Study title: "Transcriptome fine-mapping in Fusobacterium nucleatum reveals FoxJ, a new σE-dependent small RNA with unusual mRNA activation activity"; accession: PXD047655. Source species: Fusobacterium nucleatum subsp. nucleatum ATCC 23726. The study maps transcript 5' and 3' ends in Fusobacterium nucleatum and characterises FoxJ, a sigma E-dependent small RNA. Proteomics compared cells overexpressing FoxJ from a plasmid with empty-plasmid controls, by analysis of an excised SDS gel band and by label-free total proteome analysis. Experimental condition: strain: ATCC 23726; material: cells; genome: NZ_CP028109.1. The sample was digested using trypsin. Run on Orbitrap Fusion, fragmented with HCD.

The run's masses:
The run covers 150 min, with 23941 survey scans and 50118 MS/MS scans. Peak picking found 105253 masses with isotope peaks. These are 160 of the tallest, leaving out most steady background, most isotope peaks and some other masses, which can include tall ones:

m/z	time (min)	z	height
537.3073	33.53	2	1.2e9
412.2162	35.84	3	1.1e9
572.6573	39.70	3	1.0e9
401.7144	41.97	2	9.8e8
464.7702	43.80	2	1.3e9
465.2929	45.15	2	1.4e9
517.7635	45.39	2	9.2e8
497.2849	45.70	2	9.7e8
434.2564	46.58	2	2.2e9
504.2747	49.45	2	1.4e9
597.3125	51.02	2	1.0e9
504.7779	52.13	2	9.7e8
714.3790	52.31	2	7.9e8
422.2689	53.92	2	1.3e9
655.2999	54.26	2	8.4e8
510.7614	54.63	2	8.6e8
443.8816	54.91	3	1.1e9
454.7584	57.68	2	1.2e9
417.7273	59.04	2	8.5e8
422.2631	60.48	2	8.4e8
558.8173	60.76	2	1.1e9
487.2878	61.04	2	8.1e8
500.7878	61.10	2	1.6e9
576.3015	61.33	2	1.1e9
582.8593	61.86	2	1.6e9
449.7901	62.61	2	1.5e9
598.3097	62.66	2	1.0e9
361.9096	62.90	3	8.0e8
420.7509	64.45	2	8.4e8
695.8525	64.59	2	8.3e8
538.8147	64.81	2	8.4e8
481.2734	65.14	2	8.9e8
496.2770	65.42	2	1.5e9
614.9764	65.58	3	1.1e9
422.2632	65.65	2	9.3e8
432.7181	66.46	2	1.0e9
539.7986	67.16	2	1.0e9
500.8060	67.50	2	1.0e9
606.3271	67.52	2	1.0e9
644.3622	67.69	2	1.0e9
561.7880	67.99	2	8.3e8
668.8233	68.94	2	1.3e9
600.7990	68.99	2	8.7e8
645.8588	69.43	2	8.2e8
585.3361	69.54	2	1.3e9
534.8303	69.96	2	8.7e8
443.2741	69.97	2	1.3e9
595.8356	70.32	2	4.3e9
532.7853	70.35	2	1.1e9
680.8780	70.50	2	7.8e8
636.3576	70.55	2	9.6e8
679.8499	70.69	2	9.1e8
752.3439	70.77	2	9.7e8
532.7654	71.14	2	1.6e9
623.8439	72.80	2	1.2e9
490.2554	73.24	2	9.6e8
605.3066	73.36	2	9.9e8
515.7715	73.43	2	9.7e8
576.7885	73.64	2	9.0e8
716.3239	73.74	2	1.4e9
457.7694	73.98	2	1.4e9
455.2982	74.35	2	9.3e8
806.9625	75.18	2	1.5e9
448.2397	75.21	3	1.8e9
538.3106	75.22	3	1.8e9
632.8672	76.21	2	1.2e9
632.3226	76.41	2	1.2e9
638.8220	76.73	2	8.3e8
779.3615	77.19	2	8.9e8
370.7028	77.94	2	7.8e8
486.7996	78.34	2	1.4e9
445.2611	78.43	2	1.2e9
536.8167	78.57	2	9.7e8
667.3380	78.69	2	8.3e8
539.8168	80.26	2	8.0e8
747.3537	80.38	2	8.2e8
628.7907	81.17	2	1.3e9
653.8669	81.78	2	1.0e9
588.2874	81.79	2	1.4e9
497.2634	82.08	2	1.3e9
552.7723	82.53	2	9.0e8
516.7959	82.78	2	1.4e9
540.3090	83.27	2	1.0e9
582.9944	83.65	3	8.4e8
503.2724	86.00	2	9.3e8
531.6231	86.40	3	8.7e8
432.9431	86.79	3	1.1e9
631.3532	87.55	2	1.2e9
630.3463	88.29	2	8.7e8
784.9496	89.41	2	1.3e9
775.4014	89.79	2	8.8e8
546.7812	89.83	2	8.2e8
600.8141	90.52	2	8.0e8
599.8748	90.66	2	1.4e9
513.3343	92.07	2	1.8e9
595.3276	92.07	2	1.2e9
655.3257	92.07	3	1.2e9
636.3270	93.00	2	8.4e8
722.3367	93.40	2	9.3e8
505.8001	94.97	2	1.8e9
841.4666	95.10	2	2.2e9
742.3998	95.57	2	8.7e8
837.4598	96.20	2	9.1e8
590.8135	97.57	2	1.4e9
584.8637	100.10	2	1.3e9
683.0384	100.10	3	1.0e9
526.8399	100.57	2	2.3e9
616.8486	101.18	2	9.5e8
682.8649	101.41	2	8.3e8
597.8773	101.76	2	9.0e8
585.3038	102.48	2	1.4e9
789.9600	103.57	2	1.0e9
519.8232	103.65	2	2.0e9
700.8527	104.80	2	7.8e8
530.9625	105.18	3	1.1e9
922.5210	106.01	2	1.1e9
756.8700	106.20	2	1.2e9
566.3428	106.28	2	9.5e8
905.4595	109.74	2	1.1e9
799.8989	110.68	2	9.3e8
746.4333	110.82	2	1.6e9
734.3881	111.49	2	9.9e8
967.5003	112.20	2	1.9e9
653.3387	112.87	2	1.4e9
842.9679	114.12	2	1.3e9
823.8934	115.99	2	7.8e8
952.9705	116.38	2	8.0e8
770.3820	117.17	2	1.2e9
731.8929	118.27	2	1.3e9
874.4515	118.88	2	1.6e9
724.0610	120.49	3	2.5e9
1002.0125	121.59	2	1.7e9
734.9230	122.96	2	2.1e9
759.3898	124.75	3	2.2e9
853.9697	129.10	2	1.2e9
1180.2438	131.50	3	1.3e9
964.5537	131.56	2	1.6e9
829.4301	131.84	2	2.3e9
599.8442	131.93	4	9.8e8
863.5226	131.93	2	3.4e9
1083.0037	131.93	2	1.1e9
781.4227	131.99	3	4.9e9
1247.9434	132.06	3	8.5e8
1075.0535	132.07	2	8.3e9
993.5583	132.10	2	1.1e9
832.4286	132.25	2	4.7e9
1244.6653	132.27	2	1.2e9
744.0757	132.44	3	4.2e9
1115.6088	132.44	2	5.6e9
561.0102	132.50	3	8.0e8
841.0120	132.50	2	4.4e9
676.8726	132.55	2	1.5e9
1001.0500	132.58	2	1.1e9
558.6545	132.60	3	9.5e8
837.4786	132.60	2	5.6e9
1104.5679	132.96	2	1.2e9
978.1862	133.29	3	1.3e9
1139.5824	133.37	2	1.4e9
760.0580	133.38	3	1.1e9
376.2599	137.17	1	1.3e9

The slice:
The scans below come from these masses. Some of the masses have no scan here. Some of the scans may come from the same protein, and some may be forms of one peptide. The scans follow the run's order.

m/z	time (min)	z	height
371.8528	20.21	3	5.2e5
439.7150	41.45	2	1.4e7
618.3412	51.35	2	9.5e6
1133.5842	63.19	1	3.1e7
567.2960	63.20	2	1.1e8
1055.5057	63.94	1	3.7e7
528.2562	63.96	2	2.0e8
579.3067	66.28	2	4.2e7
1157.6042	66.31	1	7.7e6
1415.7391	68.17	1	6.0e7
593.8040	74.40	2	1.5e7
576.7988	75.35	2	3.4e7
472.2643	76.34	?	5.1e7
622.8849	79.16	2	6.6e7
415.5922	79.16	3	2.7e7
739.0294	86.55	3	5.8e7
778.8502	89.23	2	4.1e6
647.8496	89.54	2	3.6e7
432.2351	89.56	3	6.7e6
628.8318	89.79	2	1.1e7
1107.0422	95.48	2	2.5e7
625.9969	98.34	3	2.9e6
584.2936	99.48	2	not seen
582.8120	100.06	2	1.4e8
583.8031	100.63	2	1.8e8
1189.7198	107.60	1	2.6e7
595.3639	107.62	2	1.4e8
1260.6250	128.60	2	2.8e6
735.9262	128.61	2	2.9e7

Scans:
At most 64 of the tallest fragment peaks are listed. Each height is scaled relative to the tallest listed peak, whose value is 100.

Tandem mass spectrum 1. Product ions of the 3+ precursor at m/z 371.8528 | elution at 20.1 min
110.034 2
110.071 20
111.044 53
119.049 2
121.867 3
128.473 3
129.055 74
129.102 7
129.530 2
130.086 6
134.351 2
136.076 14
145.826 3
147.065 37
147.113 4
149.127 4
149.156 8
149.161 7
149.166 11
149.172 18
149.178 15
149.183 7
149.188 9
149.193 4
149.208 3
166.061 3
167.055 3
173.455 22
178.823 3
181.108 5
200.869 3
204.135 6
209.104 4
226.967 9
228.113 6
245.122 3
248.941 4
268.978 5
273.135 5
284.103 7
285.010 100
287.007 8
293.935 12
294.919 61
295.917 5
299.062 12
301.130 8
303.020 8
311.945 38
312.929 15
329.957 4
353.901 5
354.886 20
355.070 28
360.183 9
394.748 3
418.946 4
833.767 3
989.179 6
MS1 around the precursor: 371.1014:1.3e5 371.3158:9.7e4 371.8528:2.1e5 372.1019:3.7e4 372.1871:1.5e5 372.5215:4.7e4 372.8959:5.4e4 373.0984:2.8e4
Likeliest peptide: no confident match

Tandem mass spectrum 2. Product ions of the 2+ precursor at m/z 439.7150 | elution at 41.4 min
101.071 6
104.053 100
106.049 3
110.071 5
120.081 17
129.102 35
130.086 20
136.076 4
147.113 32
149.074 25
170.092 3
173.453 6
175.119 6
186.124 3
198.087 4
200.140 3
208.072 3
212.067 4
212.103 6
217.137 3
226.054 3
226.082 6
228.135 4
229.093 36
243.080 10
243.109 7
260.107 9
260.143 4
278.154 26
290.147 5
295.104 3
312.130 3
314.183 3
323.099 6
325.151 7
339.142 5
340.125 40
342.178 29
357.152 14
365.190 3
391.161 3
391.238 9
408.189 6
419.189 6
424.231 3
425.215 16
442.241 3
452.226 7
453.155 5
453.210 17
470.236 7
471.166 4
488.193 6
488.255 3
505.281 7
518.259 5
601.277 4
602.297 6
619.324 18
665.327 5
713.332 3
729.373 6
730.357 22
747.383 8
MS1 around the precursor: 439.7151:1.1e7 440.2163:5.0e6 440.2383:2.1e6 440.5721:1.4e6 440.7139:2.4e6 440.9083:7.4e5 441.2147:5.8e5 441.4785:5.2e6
Likeliest peptide: MQNNLMK
Confidence in the match: 99%
Peak labels:
m/z 101.071: immonium Q
m/z 104.053: immonium M
m/z 129.102: y1-H2O
m/z 130.086: y1-NH3
m/z 147.113: y1
m/z 200.140: int. NL-CO
m/z 228.135: int. NL
m/z 229.093: int. NN
m/z 243.080: b2-NH3
m/z 243.109: int. QN
m/z 260.107: b2
m/z 260.143: y2-H2O
m/z 278.154: y2
m/z 342.178: int. NNL
m/z 357.152: int. QNN
m/z 391.238: y3
m/z 470.236: int. QNNL
m/z 471.166: b4-NH3
m/z 488.193: b4
m/z 488.255: y4-NH3
m/z 505.281: y4
m/z 601.277: b5
m/z 602.297: y5-NH3
m/z 619.324: y5
m/z 730.357: y6-NH3
m/z 747.383: y6

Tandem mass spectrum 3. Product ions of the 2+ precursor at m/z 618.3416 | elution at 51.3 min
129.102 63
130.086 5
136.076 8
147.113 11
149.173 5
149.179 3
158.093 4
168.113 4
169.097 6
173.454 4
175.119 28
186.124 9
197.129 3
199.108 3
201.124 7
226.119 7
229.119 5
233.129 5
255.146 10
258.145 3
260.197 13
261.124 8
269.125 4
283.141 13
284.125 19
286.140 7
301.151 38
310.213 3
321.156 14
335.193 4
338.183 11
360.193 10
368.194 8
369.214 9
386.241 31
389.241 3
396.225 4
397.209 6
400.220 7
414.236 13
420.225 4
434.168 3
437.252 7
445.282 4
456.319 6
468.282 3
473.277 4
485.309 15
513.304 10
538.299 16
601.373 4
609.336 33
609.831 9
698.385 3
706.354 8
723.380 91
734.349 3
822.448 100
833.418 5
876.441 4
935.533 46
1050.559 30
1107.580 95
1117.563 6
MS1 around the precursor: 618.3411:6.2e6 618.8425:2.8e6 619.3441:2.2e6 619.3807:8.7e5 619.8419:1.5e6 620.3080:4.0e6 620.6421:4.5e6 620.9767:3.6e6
Likeliest peptide: KGDIVNATVYR
Confidence in the match: 99%
Peak labels:
m/z 136.076: immonium Y
m/z 158.093: y1-NH3
m/z 168.113: b2-H2O
m/z 169.097: b2-NH3
m/z 175.119: y1
m/z 186.124: b2
m/z 201.124: int. TV
m/z 229.119: int. DI
m/z 283.141: b3-H2O
m/z 284.125: b3-NH3
m/z 286.140: int. GDI
m/z 301.151: b3
m/z 321.156: y2-NH3
m/z 338.183: y2
m/z 386.241: a4
m/z 396.225: b4-H2O
m/z 397.209: b4-NH3
m/z 400.220: b8++
m/z 414.236: b4
m/z 420.225: y3-NH3
m/z 437.252: y3
m/z 485.309: a5
m/z 513.304: b5
m/z 538.299: y4
m/z 609.336: y5
m/z 609.831: prec-NH3++
m/z 698.385: b7
m/z 706.354: y6-NH3
m/z 723.380: y6
m/z 822.448: y7
m/z 935.533: y8
m/z 1050.559: y9
m/z 1107.580: y10

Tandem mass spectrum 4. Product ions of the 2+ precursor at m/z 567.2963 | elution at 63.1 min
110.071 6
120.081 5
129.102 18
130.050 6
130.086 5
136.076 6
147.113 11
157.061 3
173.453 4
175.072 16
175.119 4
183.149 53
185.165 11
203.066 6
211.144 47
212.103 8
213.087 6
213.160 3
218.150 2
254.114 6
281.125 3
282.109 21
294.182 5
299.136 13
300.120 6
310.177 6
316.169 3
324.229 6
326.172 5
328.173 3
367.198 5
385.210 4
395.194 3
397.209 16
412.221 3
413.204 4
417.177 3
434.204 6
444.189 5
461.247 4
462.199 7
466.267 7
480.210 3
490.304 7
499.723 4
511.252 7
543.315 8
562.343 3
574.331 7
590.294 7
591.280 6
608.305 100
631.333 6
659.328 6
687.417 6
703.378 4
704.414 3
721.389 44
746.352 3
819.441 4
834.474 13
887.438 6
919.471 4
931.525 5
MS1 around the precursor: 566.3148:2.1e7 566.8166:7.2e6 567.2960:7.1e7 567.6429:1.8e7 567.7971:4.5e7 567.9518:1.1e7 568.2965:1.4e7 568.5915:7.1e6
Likeliest peptide: DSPIIPNSYK
Confidence in the match: 99%
Peak labels:
m/z 129.102: y1-H2O
m/z 130.086: y1-NH3
m/z 136.076: immonium Y
m/z 147.113: y1
m/z 175.072: a2
m/z 183.149: int. PI-CO
m/z 203.066: b2
m/z 211.144: int. PI
m/z 212.103: int. PN
m/z 281.125: int. PNS-H2O
m/z 282.109: b3-H2O
m/z 299.136: int. PNS
m/z 300.120: b3
m/z 310.177: y2
m/z 324.229: int. PII
m/z 385.210: a4
m/z 395.194: b4-H2O
m/z 397.209: y3
m/z 412.221: int. IPNS
m/z 413.204: b4
m/z 462.199: int. PNSY
m/z 466.267: y8++
m/z 511.252: y4
m/z 590.294: y5-H2O
m/z 591.280: y5-NH3
m/z 608.305: y5
m/z 703.378: y6-H2O
m/z 721.389: y6
m/z 834.474: y7
m/z 931.525: y8

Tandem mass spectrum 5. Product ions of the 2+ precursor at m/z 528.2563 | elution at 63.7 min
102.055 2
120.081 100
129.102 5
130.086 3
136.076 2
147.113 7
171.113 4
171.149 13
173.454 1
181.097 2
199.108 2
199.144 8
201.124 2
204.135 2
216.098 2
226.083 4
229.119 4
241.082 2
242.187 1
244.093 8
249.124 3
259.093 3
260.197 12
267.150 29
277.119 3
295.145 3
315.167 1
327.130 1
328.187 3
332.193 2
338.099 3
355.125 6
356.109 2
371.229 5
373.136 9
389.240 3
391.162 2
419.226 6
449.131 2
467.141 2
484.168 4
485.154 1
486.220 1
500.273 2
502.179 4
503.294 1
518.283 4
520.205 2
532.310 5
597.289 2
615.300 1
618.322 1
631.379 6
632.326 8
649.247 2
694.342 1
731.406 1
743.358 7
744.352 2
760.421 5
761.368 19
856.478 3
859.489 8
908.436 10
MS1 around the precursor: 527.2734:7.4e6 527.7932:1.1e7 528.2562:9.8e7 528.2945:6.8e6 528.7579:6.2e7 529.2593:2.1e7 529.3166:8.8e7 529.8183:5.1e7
Likeliest peptide: FFENEELK
Confidence in the match: 99%
Peak labels:
m/z 102.055: immonium E
m/z 120.081: immonium F
m/z 129.102: y1-H2O
m/z 130.086: y1-NH3
m/z 147.113: y1
m/z 216.098: int. EN-CO
m/z 226.083: int. EN-H2O
m/z 241.082: int. EE-H2O
m/z 242.187: y2-H2O
m/z 244.093: int. EN
m/z 249.124: int. FE-CO
m/z 259.093: int. EE
m/z 260.197: y2
m/z 267.150: a2
m/z 277.119: int. FE
m/z 295.145: b2
m/z 355.125: int. ENE-H2O
m/z 371.229: y3-H2O
m/z 373.136: int. ENE
m/z 389.240: y3
m/z 391.162: int. FEN
m/z 486.220: int. NEEL
m/z 500.273: y4-H2O
m/z 502.179: int. ENEE
m/z 518.283: y4
m/z 520.205: int. FENE
m/z 615.300: y5-NH3
m/z 632.326: y5
m/z 743.358: y6-H2O
m/z 761.368: y6
m/z 908.436: y7

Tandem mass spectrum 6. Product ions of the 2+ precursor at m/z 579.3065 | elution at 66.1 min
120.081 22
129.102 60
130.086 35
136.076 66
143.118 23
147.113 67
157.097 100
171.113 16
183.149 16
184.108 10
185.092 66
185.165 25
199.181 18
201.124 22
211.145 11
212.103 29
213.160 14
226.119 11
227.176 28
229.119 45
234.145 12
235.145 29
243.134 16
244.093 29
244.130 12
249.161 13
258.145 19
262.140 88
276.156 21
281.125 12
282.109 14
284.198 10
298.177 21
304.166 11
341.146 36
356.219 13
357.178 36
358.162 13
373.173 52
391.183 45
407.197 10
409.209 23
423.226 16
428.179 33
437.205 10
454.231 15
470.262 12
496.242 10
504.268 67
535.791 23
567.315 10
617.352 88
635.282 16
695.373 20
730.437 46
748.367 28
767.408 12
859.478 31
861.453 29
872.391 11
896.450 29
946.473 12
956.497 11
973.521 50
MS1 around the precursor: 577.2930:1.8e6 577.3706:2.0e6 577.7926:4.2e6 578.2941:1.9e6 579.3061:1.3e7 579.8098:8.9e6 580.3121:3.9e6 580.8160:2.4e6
Likeliest peptide: SPNEILLEDK
Confidence in the match: 99%
Peak labels:
m/z 129.102: y1-H2O
m/z 130.086: y1-NH3
m/z 147.113: y1
m/z 157.097: a2
m/z 184.108: int. PN-CO
m/z 185.092: b2
m/z 199.181: int. IL-CO
m/z 212.103: int. PN
m/z 227.176: int. IL
m/z 243.134: int. EI
m/z 244.093: int. NE
m/z 244.130: y2-H2O
m/z 262.140: y2
m/z 281.125: b3-H2O
m/z 282.109: b3-NH3
m/z 341.146: int. PNE
m/z 356.219: int. EIL
m/z 357.178: int. NEI
m/z 358.162: int. LED
m/z 373.173: y3-H2O
m/z 391.183: y3
m/z 428.179: b4
m/z 454.231: int. PNEI
m/z 470.262: int. NEIL
m/z 504.268: y4
m/z 535.791: y9++
m/z 567.315: int. PNEIL
m/z 617.352: y5
m/z 730.437: y6
m/z 859.478: y7
m/z 956.497: y8-NH3
m/z 973.521: y8

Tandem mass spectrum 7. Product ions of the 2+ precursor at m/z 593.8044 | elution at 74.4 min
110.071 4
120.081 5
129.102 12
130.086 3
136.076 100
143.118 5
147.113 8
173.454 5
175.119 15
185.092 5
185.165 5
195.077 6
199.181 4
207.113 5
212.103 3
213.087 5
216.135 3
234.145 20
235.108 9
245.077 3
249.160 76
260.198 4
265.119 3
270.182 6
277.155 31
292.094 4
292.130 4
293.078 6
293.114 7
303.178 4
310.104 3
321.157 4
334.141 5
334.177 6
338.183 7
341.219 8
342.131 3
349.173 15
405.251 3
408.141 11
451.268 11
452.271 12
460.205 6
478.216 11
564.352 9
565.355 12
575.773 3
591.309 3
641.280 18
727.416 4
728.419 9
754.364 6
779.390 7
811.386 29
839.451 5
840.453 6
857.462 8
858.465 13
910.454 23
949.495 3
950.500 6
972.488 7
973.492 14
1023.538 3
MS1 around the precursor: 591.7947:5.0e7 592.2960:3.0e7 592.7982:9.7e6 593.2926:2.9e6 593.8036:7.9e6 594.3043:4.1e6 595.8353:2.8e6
Likeliest peptide: YLVGLYEDSK
Confidence in the match: 99%
Peak labels:
m/z 129.102: y1-H2O
m/z 130.086: y1-NH3
m/z 136.076: immonium Y
m/z 147.113: y1
m/z 216.135: y2-H2O
m/z 234.145: y2
m/z 245.077: int. ED
m/z 249.160: a2
m/z 265.119: int. YE-CO
m/z 270.182: int. LVG
m/z 277.155: b2
m/z 293.114: int. YE
m/z 334.177: int. GLY
m/z 349.173: y3
m/z 408.141: int. YED
m/z 460.205: y4-H2O
m/z 478.216: y4
m/z 641.280: y5
m/z 754.364: y6
m/z 811.386: y7
m/z 910.454: y8
m/z 1023.538: y9

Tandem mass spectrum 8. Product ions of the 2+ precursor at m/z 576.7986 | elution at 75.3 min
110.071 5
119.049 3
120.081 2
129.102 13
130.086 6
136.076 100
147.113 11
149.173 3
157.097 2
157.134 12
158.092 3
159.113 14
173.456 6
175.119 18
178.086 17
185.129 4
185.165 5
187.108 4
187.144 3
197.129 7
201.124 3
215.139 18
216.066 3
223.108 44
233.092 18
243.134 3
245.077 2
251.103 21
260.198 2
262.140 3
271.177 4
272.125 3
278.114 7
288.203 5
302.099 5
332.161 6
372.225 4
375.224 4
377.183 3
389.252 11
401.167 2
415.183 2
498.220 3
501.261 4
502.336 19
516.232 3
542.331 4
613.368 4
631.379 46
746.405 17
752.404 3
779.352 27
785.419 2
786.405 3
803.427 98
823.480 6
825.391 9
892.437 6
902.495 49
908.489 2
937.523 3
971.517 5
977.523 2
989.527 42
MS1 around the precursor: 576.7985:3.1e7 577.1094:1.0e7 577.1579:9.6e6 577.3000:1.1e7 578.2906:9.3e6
Likeliest peptide: YSVGDELTLR
Confidence in the match: 99%
Peak labels:
m/z 129.102: int. VG-CO
m/z 136.076: immonium Y
m/z 157.097: int. VG
m/z 158.092: y1-NH3
m/z 159.113: int. SV-CO
m/z 175.119: y1
m/z 187.108: int. SV
m/z 187.144: int. LT-CO
m/z 197.129: int. LT-H2O
m/z 215.139: int. LT
m/z 223.108: a2
m/z 233.092: b2-H2O
m/z 243.134: int. EL
m/z 245.077: int. DE
m/z 251.103: b2
m/z 271.177: y2-NH3
m/z 272.125: int. VGD
m/z 288.203: y2
m/z 302.099: int. GDE
m/z 332.161: b3-H2O
m/z 372.225: y3-NH3
m/z 389.252: y3
m/z 401.167: int. VGDE
m/z 415.183: int. GDEL
m/z 502.336: y4
m/z 613.368: y5-H2O
m/z 631.379: y5
m/z 746.405: y6
m/z 785.419: y7-H2O
m/z 786.405: y7-NH3
m/z 803.427: y7
m/z 902.495: y8
m/z 971.517: y9-H2O
m/z 989.527: y9

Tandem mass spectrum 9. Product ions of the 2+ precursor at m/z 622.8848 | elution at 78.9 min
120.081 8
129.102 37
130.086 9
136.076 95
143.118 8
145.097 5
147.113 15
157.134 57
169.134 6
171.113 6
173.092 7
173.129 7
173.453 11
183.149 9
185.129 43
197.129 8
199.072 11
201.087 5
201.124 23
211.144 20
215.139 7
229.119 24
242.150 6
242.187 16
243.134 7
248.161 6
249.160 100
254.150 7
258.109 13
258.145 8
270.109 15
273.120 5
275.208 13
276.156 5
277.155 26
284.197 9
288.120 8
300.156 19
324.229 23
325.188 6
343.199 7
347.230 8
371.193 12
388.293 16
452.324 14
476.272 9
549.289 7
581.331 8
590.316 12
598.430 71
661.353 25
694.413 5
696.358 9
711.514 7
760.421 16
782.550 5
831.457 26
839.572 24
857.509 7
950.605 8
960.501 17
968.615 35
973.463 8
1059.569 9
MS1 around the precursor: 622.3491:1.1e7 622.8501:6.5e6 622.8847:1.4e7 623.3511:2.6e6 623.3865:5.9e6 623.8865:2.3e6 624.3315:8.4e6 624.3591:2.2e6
Likeliest peptide: YLEGAIPILKK
Confidence in the match: 99%
Peak labels:
m/z 129.102: y1-H2O
m/z 130.086: y1-NH3
m/z 136.076: immonium Y
m/z 147.113: y1
m/z 242.150: int. GAI
m/z 249.160: a2
m/z 258.109: int. EGA
m/z 275.208: y2
m/z 277.155: b2
m/z 300.156: int. LEG
m/z 324.229: int. IPI
m/z 371.193: int. LEGA
m/z 388.293: y3
m/z 452.324: int. PILK
m/z 598.430: y5
m/z 711.514: y6
m/z 782.550: y7
m/z 839.572: y8
m/z 950.605: y9-H2O
m/z 968.615: y9
Likely interfering peptide: AIVEAVANSLEK/2 at m/z 622.35, with b2 185.129, y2 276.156, b3 284.197, y4 476.272, y5 590.316, y6 661.353, y7 760.421, y8 831.457, y9 960.501, y10 1059.569

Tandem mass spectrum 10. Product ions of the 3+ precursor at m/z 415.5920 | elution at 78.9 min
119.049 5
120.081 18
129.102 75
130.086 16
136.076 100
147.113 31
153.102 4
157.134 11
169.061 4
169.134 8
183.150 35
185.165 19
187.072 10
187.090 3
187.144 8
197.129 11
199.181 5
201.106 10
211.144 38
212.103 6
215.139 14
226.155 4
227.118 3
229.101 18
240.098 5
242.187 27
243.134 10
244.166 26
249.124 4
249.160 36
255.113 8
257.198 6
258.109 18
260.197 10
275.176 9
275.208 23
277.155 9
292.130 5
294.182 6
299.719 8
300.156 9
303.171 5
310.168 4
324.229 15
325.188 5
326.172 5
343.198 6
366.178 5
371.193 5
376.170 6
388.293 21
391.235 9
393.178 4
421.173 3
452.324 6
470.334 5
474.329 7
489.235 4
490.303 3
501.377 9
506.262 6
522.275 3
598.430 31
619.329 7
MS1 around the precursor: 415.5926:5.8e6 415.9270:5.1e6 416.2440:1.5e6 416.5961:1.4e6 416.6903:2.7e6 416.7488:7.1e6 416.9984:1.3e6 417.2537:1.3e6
Same neutral mass as scan 9, in a different charge state and at about the same time. Recurring here: that scan's b2, y1, y2, y3 and y5.
Likeliest peptide: YLEGAIPILKK
Confidence in the match: 99%
Peak labels:
m/z 129.102: y1-H2O
m/z 130.086: y1-NH3
m/z 136.076: immonium Y
m/z 147.113: y1
m/z 240.098: int. EGA-H2O
m/z 249.160: a2
m/z 257.198: y2-H2O
m/z 258.109: int. EGA
m/z 275.208: y2
m/z 277.155: b2
m/z 299.719: y5++
m/z 300.156: int. LEG
m/z 324.229: int. IPI
m/z 371.193: int. LEGA
m/z 388.293: y3
m/z 452.324: int. PILK
m/z 501.377: y4
m/z 598.430: y5

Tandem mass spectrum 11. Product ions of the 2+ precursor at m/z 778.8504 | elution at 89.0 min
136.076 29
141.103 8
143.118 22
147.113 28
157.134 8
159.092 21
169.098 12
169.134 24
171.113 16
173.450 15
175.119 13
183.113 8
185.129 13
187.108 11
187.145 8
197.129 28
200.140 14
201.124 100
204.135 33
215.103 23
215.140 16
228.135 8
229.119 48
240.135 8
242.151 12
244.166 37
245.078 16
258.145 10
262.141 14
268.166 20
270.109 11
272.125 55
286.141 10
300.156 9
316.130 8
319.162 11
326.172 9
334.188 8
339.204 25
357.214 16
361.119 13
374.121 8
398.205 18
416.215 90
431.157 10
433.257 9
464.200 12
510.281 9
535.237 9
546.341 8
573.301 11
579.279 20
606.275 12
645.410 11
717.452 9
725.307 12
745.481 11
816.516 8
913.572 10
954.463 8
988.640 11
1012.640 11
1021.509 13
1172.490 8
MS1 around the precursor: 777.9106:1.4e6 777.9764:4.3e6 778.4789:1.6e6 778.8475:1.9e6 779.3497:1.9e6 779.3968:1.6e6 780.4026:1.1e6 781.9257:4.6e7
Likeliest peptide: VDGIWEDYYPN(+0.98)GK
Confidence in the match: 98%
Peak labels:
m/z 136.076: immonium Y
m/z 147.113: y1
m/z 159.092: immonium W
m/z 187.108: a2
m/z 204.135: y2
m/z 215.103: b2
m/z 270.109: int. PN(+0.98)G
m/z 272.125: b3
m/z 286.141: int. DGI
m/z 319.162: y3
m/z 398.205: y4-H2O
m/z 416.215: y4
m/z 431.157: int. WED
m/z 579.279: y5
m/z 1172.490: y9

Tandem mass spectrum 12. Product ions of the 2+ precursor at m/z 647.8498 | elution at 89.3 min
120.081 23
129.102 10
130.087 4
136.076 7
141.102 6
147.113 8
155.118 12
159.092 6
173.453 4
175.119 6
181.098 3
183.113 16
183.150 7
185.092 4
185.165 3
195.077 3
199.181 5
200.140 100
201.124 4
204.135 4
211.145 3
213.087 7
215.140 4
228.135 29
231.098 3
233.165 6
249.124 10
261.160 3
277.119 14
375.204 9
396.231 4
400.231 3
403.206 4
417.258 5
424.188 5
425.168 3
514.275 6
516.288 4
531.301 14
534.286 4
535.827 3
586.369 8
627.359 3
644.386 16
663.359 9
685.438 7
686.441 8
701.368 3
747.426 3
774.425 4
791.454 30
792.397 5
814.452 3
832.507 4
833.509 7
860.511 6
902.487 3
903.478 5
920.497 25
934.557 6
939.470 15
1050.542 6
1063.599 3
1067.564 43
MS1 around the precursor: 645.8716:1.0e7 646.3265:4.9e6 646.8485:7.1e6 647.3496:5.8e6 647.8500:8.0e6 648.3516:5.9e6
Likeliest peptide: NIFEFINNRK
Confidence in the match: 99%
Peak labels:
m/z 120.081: immonium F
m/z 129.102: y1-H2O
m/z 130.087: y1-NH3
m/z 147.113: y1
m/z 200.140: a2
m/z 228.135: b2
m/z 233.165: int. IF-CO
m/z 249.124: int. FE-CO
m/z 261.160: int. IF
m/z 277.119: int. FE
m/z 375.204: b3
m/z 396.231: y6++
m/z 400.231: y3-NH3
m/z 417.258: y3
m/z 424.188: int. FEF
m/z 514.275: y4-NH3
m/z 531.301: y4
m/z 534.286: y8++
m/z 627.359: y5-NH3
m/z 644.386: y5
m/z 774.425: y6-NH3
m/z 791.454: y6
m/z 902.487: y7-H2O
m/z 903.478: y7-NH3
m/z 920.497: y7
m/z 1050.542: y8-NH3
m/z 1067.564: y8

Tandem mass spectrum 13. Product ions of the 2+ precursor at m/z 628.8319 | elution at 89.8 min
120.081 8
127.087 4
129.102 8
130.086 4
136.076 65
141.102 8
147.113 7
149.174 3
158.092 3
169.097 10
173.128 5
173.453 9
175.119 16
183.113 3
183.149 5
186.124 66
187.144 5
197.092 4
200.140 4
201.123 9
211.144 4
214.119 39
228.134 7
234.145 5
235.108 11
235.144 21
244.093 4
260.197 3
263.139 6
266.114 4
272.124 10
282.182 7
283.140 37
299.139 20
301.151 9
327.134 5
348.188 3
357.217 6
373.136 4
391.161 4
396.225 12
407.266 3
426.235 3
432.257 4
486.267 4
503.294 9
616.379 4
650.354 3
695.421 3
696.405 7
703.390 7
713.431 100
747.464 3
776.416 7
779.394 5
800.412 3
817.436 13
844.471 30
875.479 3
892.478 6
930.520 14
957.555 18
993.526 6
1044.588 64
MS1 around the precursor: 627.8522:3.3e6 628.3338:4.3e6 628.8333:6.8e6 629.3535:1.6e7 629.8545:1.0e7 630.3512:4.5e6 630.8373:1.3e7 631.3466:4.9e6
Likeliest peptide: YYLNGNLLMR
Confidence in the match: 90%
Peak labels:
m/z 136.076: immonium Y
m/z 158.092: y1-NH3
m/z 175.119: y1
m/z 299.139: a2
m/z 327.134: b2
m/z 703.390: y6
m/z 800.412: y7-NH3
m/z 817.436: y7
m/z 930.520: y8
Likely interfering peptide: NVSLMPIAGSIR/2 at m/z 629.35, with b2 214.119, b3 301.151, y4 432.257, y5 503.294, y6 616.379, y7 713.431, y8 844.471, y9 957.555, y10 1044.588

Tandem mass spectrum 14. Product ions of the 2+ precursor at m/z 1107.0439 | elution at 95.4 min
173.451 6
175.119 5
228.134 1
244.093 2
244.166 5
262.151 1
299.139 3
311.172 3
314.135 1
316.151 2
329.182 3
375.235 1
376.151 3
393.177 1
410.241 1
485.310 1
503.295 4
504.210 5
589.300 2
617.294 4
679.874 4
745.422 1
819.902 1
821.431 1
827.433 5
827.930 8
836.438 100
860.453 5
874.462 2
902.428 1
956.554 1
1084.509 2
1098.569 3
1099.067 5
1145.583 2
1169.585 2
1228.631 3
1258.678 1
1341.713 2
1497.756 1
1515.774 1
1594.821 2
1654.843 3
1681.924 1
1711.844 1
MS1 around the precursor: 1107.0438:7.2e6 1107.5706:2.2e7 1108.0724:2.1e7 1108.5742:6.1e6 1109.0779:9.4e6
Likeliest peptide: YYNESGQLLGEVPYDQIPK
Confidence in the match: 90%
Peak labels:
m/z 244.166: y2
m/z 299.139: a2
m/z 485.310: y4
m/z 860.453: y7
m/z 1145.583: y10
m/z 1258.678: y11
Likely interfering peptide: GGITVDPSELSQRELEQLSR/2 at m/z 1107.57, with y1 175.119, b3 228.134, y2 262.151, b4 329.182, y3 375.235, y4 503.295, y6 745.422, y7 874.462, b16 1711.844

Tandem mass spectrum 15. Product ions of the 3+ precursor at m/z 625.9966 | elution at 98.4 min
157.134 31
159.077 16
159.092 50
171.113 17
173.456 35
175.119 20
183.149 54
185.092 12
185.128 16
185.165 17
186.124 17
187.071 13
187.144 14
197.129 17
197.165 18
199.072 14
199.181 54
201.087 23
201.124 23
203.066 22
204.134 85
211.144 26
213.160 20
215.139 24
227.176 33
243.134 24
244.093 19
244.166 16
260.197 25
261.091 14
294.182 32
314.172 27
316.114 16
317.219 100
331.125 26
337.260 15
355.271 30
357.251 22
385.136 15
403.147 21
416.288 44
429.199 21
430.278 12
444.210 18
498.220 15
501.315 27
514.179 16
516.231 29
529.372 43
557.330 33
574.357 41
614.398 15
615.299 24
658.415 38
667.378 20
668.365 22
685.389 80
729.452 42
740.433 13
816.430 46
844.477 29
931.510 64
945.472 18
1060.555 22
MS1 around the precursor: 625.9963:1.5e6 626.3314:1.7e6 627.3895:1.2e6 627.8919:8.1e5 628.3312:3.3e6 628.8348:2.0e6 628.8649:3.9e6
Likeliest peptide: KLLSDQMESDAELVLGK
Confidence in the match: 99%
Peak labels:
m/z 159.077: int. DA-CO
m/z 171.113: int. LG
m/z 185.165: int. LV-CO
m/z 186.124: y2-H2O
m/z 187.071: int. DA
m/z 199.181: int. LL-CO
m/z 201.087: int. AE
m/z 201.124: int. LS
m/z 203.066: int. SD
m/z 204.134: y2
m/z 213.160: int. LV
m/z 215.139: int. EL-CO
m/z 227.176: int. LL
m/z 243.134: int. EL
m/z 244.093: int. DQ
m/z 261.091: int. ME
m/z 314.172: int. AEL
m/z 316.114: int. DAE
m/z 317.219: y3
m/z 331.125: int. SDQ
m/z 337.260: b3-H2O
m/z 355.271: b3
m/z 403.147: int. ESDA
m/z 416.288: y4
m/z 429.199: int. DAEL
m/z 444.210: int. LSDQ
m/z 529.372: y5
m/z 557.330: b5
m/z 658.415: y6
m/z 667.378: b6-H2O
m/z 668.365: b6-NH3
m/z 685.389: b6
m/z 729.452: y7
m/z 816.430: b7
m/z 844.477: y8
m/z 931.510: y9
m/z 945.472: b8
m/z 1060.555: y10

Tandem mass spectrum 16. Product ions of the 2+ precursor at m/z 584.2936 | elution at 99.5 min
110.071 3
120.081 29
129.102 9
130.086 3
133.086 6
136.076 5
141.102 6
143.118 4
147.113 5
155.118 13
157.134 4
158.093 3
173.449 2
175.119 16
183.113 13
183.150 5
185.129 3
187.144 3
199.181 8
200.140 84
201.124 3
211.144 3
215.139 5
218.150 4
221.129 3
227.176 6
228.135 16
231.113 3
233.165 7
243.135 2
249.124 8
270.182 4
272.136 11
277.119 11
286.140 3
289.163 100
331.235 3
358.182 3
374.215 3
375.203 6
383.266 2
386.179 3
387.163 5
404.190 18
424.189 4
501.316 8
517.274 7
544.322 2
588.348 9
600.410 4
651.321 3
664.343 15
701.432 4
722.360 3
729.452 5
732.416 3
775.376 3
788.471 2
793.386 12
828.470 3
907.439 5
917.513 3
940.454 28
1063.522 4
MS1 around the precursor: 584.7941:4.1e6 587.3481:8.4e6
Against scan 12, the neutral mass is about 127.11 Da lighter. Shared peaks include that scan's b2 and b3. Shifted by that mass: that scan's y4 to 404.190 (y3 here), y5 to 517.274 (y4 here), y6 to 664.343 (y5 here), y7 to 793.386 (y6 here), y8 to 940.454 (y7 here).
Likeliest peptide: NIFEFIN(+0.98)NR
Confidence in the match: 99%
Peak labels:
m/z 120.081: immonium F
m/z 158.093: y1-NH3
m/z 175.119: y1
m/z 200.140: a2
m/z 228.135: b2
m/z 249.124: int. FE-CO
m/z 272.136: y2-NH3
m/z 277.119: int. FE
m/z 289.163: y2
m/z 375.203: b3
m/z 386.179: y3-H2O
m/z 387.163: y3-NH3
m/z 404.190: y3
m/z 424.189: int. FEF
m/z 517.274: y4
m/z 651.321: b5
m/z 664.343: y5
m/z 775.376: y6-H2O
m/z 793.386: y6
m/z 940.454: y7

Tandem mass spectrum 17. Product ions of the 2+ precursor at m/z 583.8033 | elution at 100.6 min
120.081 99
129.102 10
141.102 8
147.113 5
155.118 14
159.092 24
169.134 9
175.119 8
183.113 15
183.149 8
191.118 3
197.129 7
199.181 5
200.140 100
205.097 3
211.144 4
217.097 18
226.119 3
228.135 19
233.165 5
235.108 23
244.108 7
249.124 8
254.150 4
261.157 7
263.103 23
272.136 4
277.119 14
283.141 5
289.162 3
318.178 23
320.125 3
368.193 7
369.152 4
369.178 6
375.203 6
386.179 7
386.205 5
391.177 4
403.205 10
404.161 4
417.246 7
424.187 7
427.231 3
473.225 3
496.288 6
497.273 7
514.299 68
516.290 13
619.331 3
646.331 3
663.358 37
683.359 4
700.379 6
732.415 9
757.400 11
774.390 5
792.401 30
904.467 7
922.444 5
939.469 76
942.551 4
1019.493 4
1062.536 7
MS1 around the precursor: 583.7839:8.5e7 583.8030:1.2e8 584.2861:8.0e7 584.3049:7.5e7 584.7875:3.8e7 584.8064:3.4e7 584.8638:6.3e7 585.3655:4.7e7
Compared with scan 16, the neutral mass is about 0.98 Da lighter. The peaks in common include that scan's b2, b3, y1 and y2. Shifted by that mass: that scan's y3 to 403.205, y4 to 516.290, y5 to 663.358, y6 to 792.401, y7 to 939.469.
Likeliest peptide: NIFEFINNR
Confidence in the match: 99%
Peak labels:
m/z 120.081: immonium F
m/z 175.119: y1
m/z 200.140: a2
m/z 228.135: b2
m/z 249.124: int. FE-CO
m/z 272.136: y2-NH3
m/z 277.119: int. FE
m/z 289.162: y2
m/z 375.203: b3
m/z 386.179: y3-NH3
m/z 403.205: y3
m/z 424.187: int. FEF
m/z 516.290: y4
m/z 646.331: y5-NH3
m/z 663.358: y5
m/z 774.390: y6-H2O
m/z 792.401: y6
m/z 922.444: y7-NH3
m/z 939.469: y7
Likely interfering peptide: FDFGWPVGNK/2 at m/z 583.78, with y1 147.113, y2 261.157, b2 263.103, y3 318.178, y4 417.246, y5 514.299, y6 700.379, y7 757.400, y8 904.467, y9 1019.493

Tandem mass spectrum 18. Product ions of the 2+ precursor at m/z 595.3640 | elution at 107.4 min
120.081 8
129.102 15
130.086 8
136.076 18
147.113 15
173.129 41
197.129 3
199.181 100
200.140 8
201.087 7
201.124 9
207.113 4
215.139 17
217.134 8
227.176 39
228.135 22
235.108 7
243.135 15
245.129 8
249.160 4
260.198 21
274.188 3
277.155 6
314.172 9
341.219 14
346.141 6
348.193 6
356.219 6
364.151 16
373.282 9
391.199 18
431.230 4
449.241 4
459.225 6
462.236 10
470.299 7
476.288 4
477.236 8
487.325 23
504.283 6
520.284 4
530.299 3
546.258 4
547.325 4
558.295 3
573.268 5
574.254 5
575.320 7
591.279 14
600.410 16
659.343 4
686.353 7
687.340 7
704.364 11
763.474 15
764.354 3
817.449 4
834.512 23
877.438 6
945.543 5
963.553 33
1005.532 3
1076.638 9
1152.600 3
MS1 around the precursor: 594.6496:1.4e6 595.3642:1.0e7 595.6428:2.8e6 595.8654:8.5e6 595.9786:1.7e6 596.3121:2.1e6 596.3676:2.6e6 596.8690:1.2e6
Likeliest peptide: ILEAYLNILK
Confidence in the match: 99%
Peak labels:
m/z 129.102: y1-H2O
m/z 130.086: y1-NH3
m/z 136.076: immonium Y
m/z 147.113: y1
m/z 199.181: a2
m/z 200.140: int. LN-CO
m/z 201.087: int. EA
m/z 207.113: int. AY-CO
m/z 215.139: int. LE-CO
m/z 227.176: b2
m/z 228.135: int. LN
m/z 235.108: int. AY
m/z 243.135: int. LE
m/z 249.160: int. YL-CO
m/z 260.198: y2
m/z 277.155: int. YL
m/z 314.172: int. LEA
m/z 341.219: int. LNI
m/z 346.141: int. EAY-H2O
m/z 348.193: int. AYL
m/z 356.219: b3
m/z 364.151: int. EAY
m/z 373.282: y3
m/z 391.199: int. YLN
m/z 462.236: int. AYLN
m/z 470.299: y4-NH3
m/z 477.236: int. LEAY
m/z 487.325: y4
m/z 504.283: int. YLNI
m/z 600.410: y5
m/z 763.474: y6
m/z 817.449: b7
m/z 834.512: y7
m/z 945.543: y8-H2O
m/z 963.553: y8
m/z 1076.638: y9

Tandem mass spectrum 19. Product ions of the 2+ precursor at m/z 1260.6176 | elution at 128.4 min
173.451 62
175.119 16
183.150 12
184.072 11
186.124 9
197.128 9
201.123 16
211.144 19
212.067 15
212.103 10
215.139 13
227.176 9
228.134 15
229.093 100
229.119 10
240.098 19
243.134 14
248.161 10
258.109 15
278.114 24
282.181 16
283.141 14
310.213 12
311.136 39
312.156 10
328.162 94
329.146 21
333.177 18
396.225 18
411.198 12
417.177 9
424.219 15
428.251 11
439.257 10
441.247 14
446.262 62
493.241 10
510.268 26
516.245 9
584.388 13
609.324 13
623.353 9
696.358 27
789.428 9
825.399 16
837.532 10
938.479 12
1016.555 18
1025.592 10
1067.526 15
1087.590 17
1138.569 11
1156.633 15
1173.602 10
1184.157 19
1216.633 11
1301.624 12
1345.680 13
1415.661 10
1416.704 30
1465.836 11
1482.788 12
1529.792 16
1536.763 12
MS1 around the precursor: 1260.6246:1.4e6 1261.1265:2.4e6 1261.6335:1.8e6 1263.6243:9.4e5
Likeliest peptide: NNVLSISYTLNYAELESYLGEK
Confidence in the match: 90%
Peak labels:
m/z 197.128: int. TL-H2O
m/z 201.123: int. LS
m/z 212.067: b2-NH3
m/z 215.139: int. TL
m/z 228.134: int. LN
m/z 229.093: b2
m/z 243.134: int. EL
m/z 278.114: int. NY
m/z 311.136: b3-NH3
m/z 328.162: b3
m/z 333.177: y3
m/z 424.219: b4-NH3
m/z 428.251: y4-H2O
m/z 441.247: b4
m/z 446.262: y4
m/z 510.268: b5-H2O
m/z 609.324: y5
m/z 623.353: b6-H2O
m/z 696.358: y6
m/z 825.399: y7
m/z 938.479: y8
m/z 1067.526: y9
m/z 1138.569: y10
m/z 1301.624: y11
m/z 1415.661: y12

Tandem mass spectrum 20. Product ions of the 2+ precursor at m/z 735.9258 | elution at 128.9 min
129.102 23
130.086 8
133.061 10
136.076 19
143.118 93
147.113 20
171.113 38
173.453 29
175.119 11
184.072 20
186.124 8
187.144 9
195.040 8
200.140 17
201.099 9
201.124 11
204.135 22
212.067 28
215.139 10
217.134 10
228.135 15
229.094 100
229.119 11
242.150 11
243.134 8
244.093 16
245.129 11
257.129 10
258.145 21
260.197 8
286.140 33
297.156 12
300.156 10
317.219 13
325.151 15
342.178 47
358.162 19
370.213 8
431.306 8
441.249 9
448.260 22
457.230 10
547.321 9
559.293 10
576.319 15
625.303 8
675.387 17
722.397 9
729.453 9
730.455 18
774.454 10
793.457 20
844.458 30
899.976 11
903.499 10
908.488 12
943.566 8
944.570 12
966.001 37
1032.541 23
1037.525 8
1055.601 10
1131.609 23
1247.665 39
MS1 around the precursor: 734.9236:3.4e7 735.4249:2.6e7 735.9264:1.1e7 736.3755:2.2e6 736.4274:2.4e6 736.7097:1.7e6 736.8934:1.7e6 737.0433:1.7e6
Likeliest peptide: no peptide assigned

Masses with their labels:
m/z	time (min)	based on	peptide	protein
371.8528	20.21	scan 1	not assigned	-
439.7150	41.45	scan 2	MQNNLMK	Polysaccharide chain length determinant N-terminal domain-containing protein (D5RFH6)
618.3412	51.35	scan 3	KGDIVNATVYR	S1 RNA binding domain protein (D5RAE2)
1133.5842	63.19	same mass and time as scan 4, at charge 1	DSPIIPNSYK	Polysaccharide chain length determinant N-terminal domain-containing protein (D5RFH6)
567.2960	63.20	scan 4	DSPIIPNSYK	Polysaccharide chain length determinant N-terminal domain-containing protein (D5RFH6)
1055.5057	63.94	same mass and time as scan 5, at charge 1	FFENEELK	Polysaccharide chain length determinant N-terminal domain-containing protein (D5RFH6)
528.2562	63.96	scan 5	FFENEELK	Polysaccharide chain length determinant N-terminal domain-containing protein (D5RFH6)
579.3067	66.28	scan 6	SPNEILLEDK	Polysaccharide chain length determinant N-terminal domain-containing protein (D5RFH6)
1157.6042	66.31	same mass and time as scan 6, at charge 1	SPNEILLEDK	Polysaccharide chain length determinant N-terminal domain-containing protein (D5RFH6)
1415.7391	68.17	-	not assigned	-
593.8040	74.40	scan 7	YLVGLYEDSK	S1 RNA binding domain protein (D5RAE2)
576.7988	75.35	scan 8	YSVGDELTLR	S1 RNA binding domain protein (D5RAE2)
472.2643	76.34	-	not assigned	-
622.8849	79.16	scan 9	YLEGAIPILKK	Polysaccharide chain length determinant N-terminal domain-containing protein (D5RFH6)
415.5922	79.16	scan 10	YLEGAIPILKK	Polysaccharide chain length determinant N-terminal domain-containing protein (D5RFH6)
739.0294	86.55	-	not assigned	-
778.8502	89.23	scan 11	VDGIWEDYYPN(+0.98)GK	MORN repeat protein (D5RCF0)
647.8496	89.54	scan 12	NIFEFINNRK	Polysaccharide chain length determinant N-terminal domain-containing protein (D5RFH6)
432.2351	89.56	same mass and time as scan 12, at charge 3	NIFEFINNRK	Polysaccharide chain length determinant N-terminal domain-containing protein (D5RFH6)
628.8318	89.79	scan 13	YYLNGNLLMR	MORN repeat protein (D5RCF0)
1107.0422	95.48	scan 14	YYNESGQLLGEVPYDQIPK	MORN repeat protein (D5RCF0)
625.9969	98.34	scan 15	KLLSDQMESDAELVLGK	S1 RNA binding domain protein (D5RAE2)
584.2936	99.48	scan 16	NIFEFIN(+0.98)NR	Polysaccharide chain length determinant N-terminal domain-containing protein (D5RFH6)
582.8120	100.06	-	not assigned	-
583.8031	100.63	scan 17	NIFEFINNR	Polysaccharide chain length determinant N-terminal domain-containing protein (D5RFH6)
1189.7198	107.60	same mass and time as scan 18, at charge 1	ILEAYLNILK	Polysaccharide chain length determinant N-terminal domain-containing protein (D5RFH6)
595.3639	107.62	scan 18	ILEAYLNILK	Polysaccharide chain length determinant N-terminal domain-containing protein (D5RFH6)
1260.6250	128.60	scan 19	NNVLSISYTLNYAELESYLGEK	Polysaccharide chain length determinant N-terminal domain-containing protein (D5RFH6)
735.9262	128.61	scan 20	not assigned	-

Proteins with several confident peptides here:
- Scans 2, 4, 5, 6, 9, 10, 12, 16, 17, 18 and 19: 9 peptides of Polysaccharide chain length determinant N-terminal domain-containing protein (HMPREF0397_1961, D5RFH6). These scans cover residues 1-7, 60-81, 88-97, 102-109, 149-158, 177-186, 192-201 and 203-213 of its 330 residues.
- Scans 3, 7, 8 and 15: 4 peptides of S1 RNA binding domain protein (HMPREF0397_0177, D5RAE2). These scans cover residues 118-127, 148-158, 186-195 and 211-227 of its 281 residues.
- Scans 11, 13 and 14: 3 peptides of MORN repeat protein (HMPREF0397_0885, D5RCF0). These scans cover residues 82-91, 99-111 and 129-147 of its 168 residues.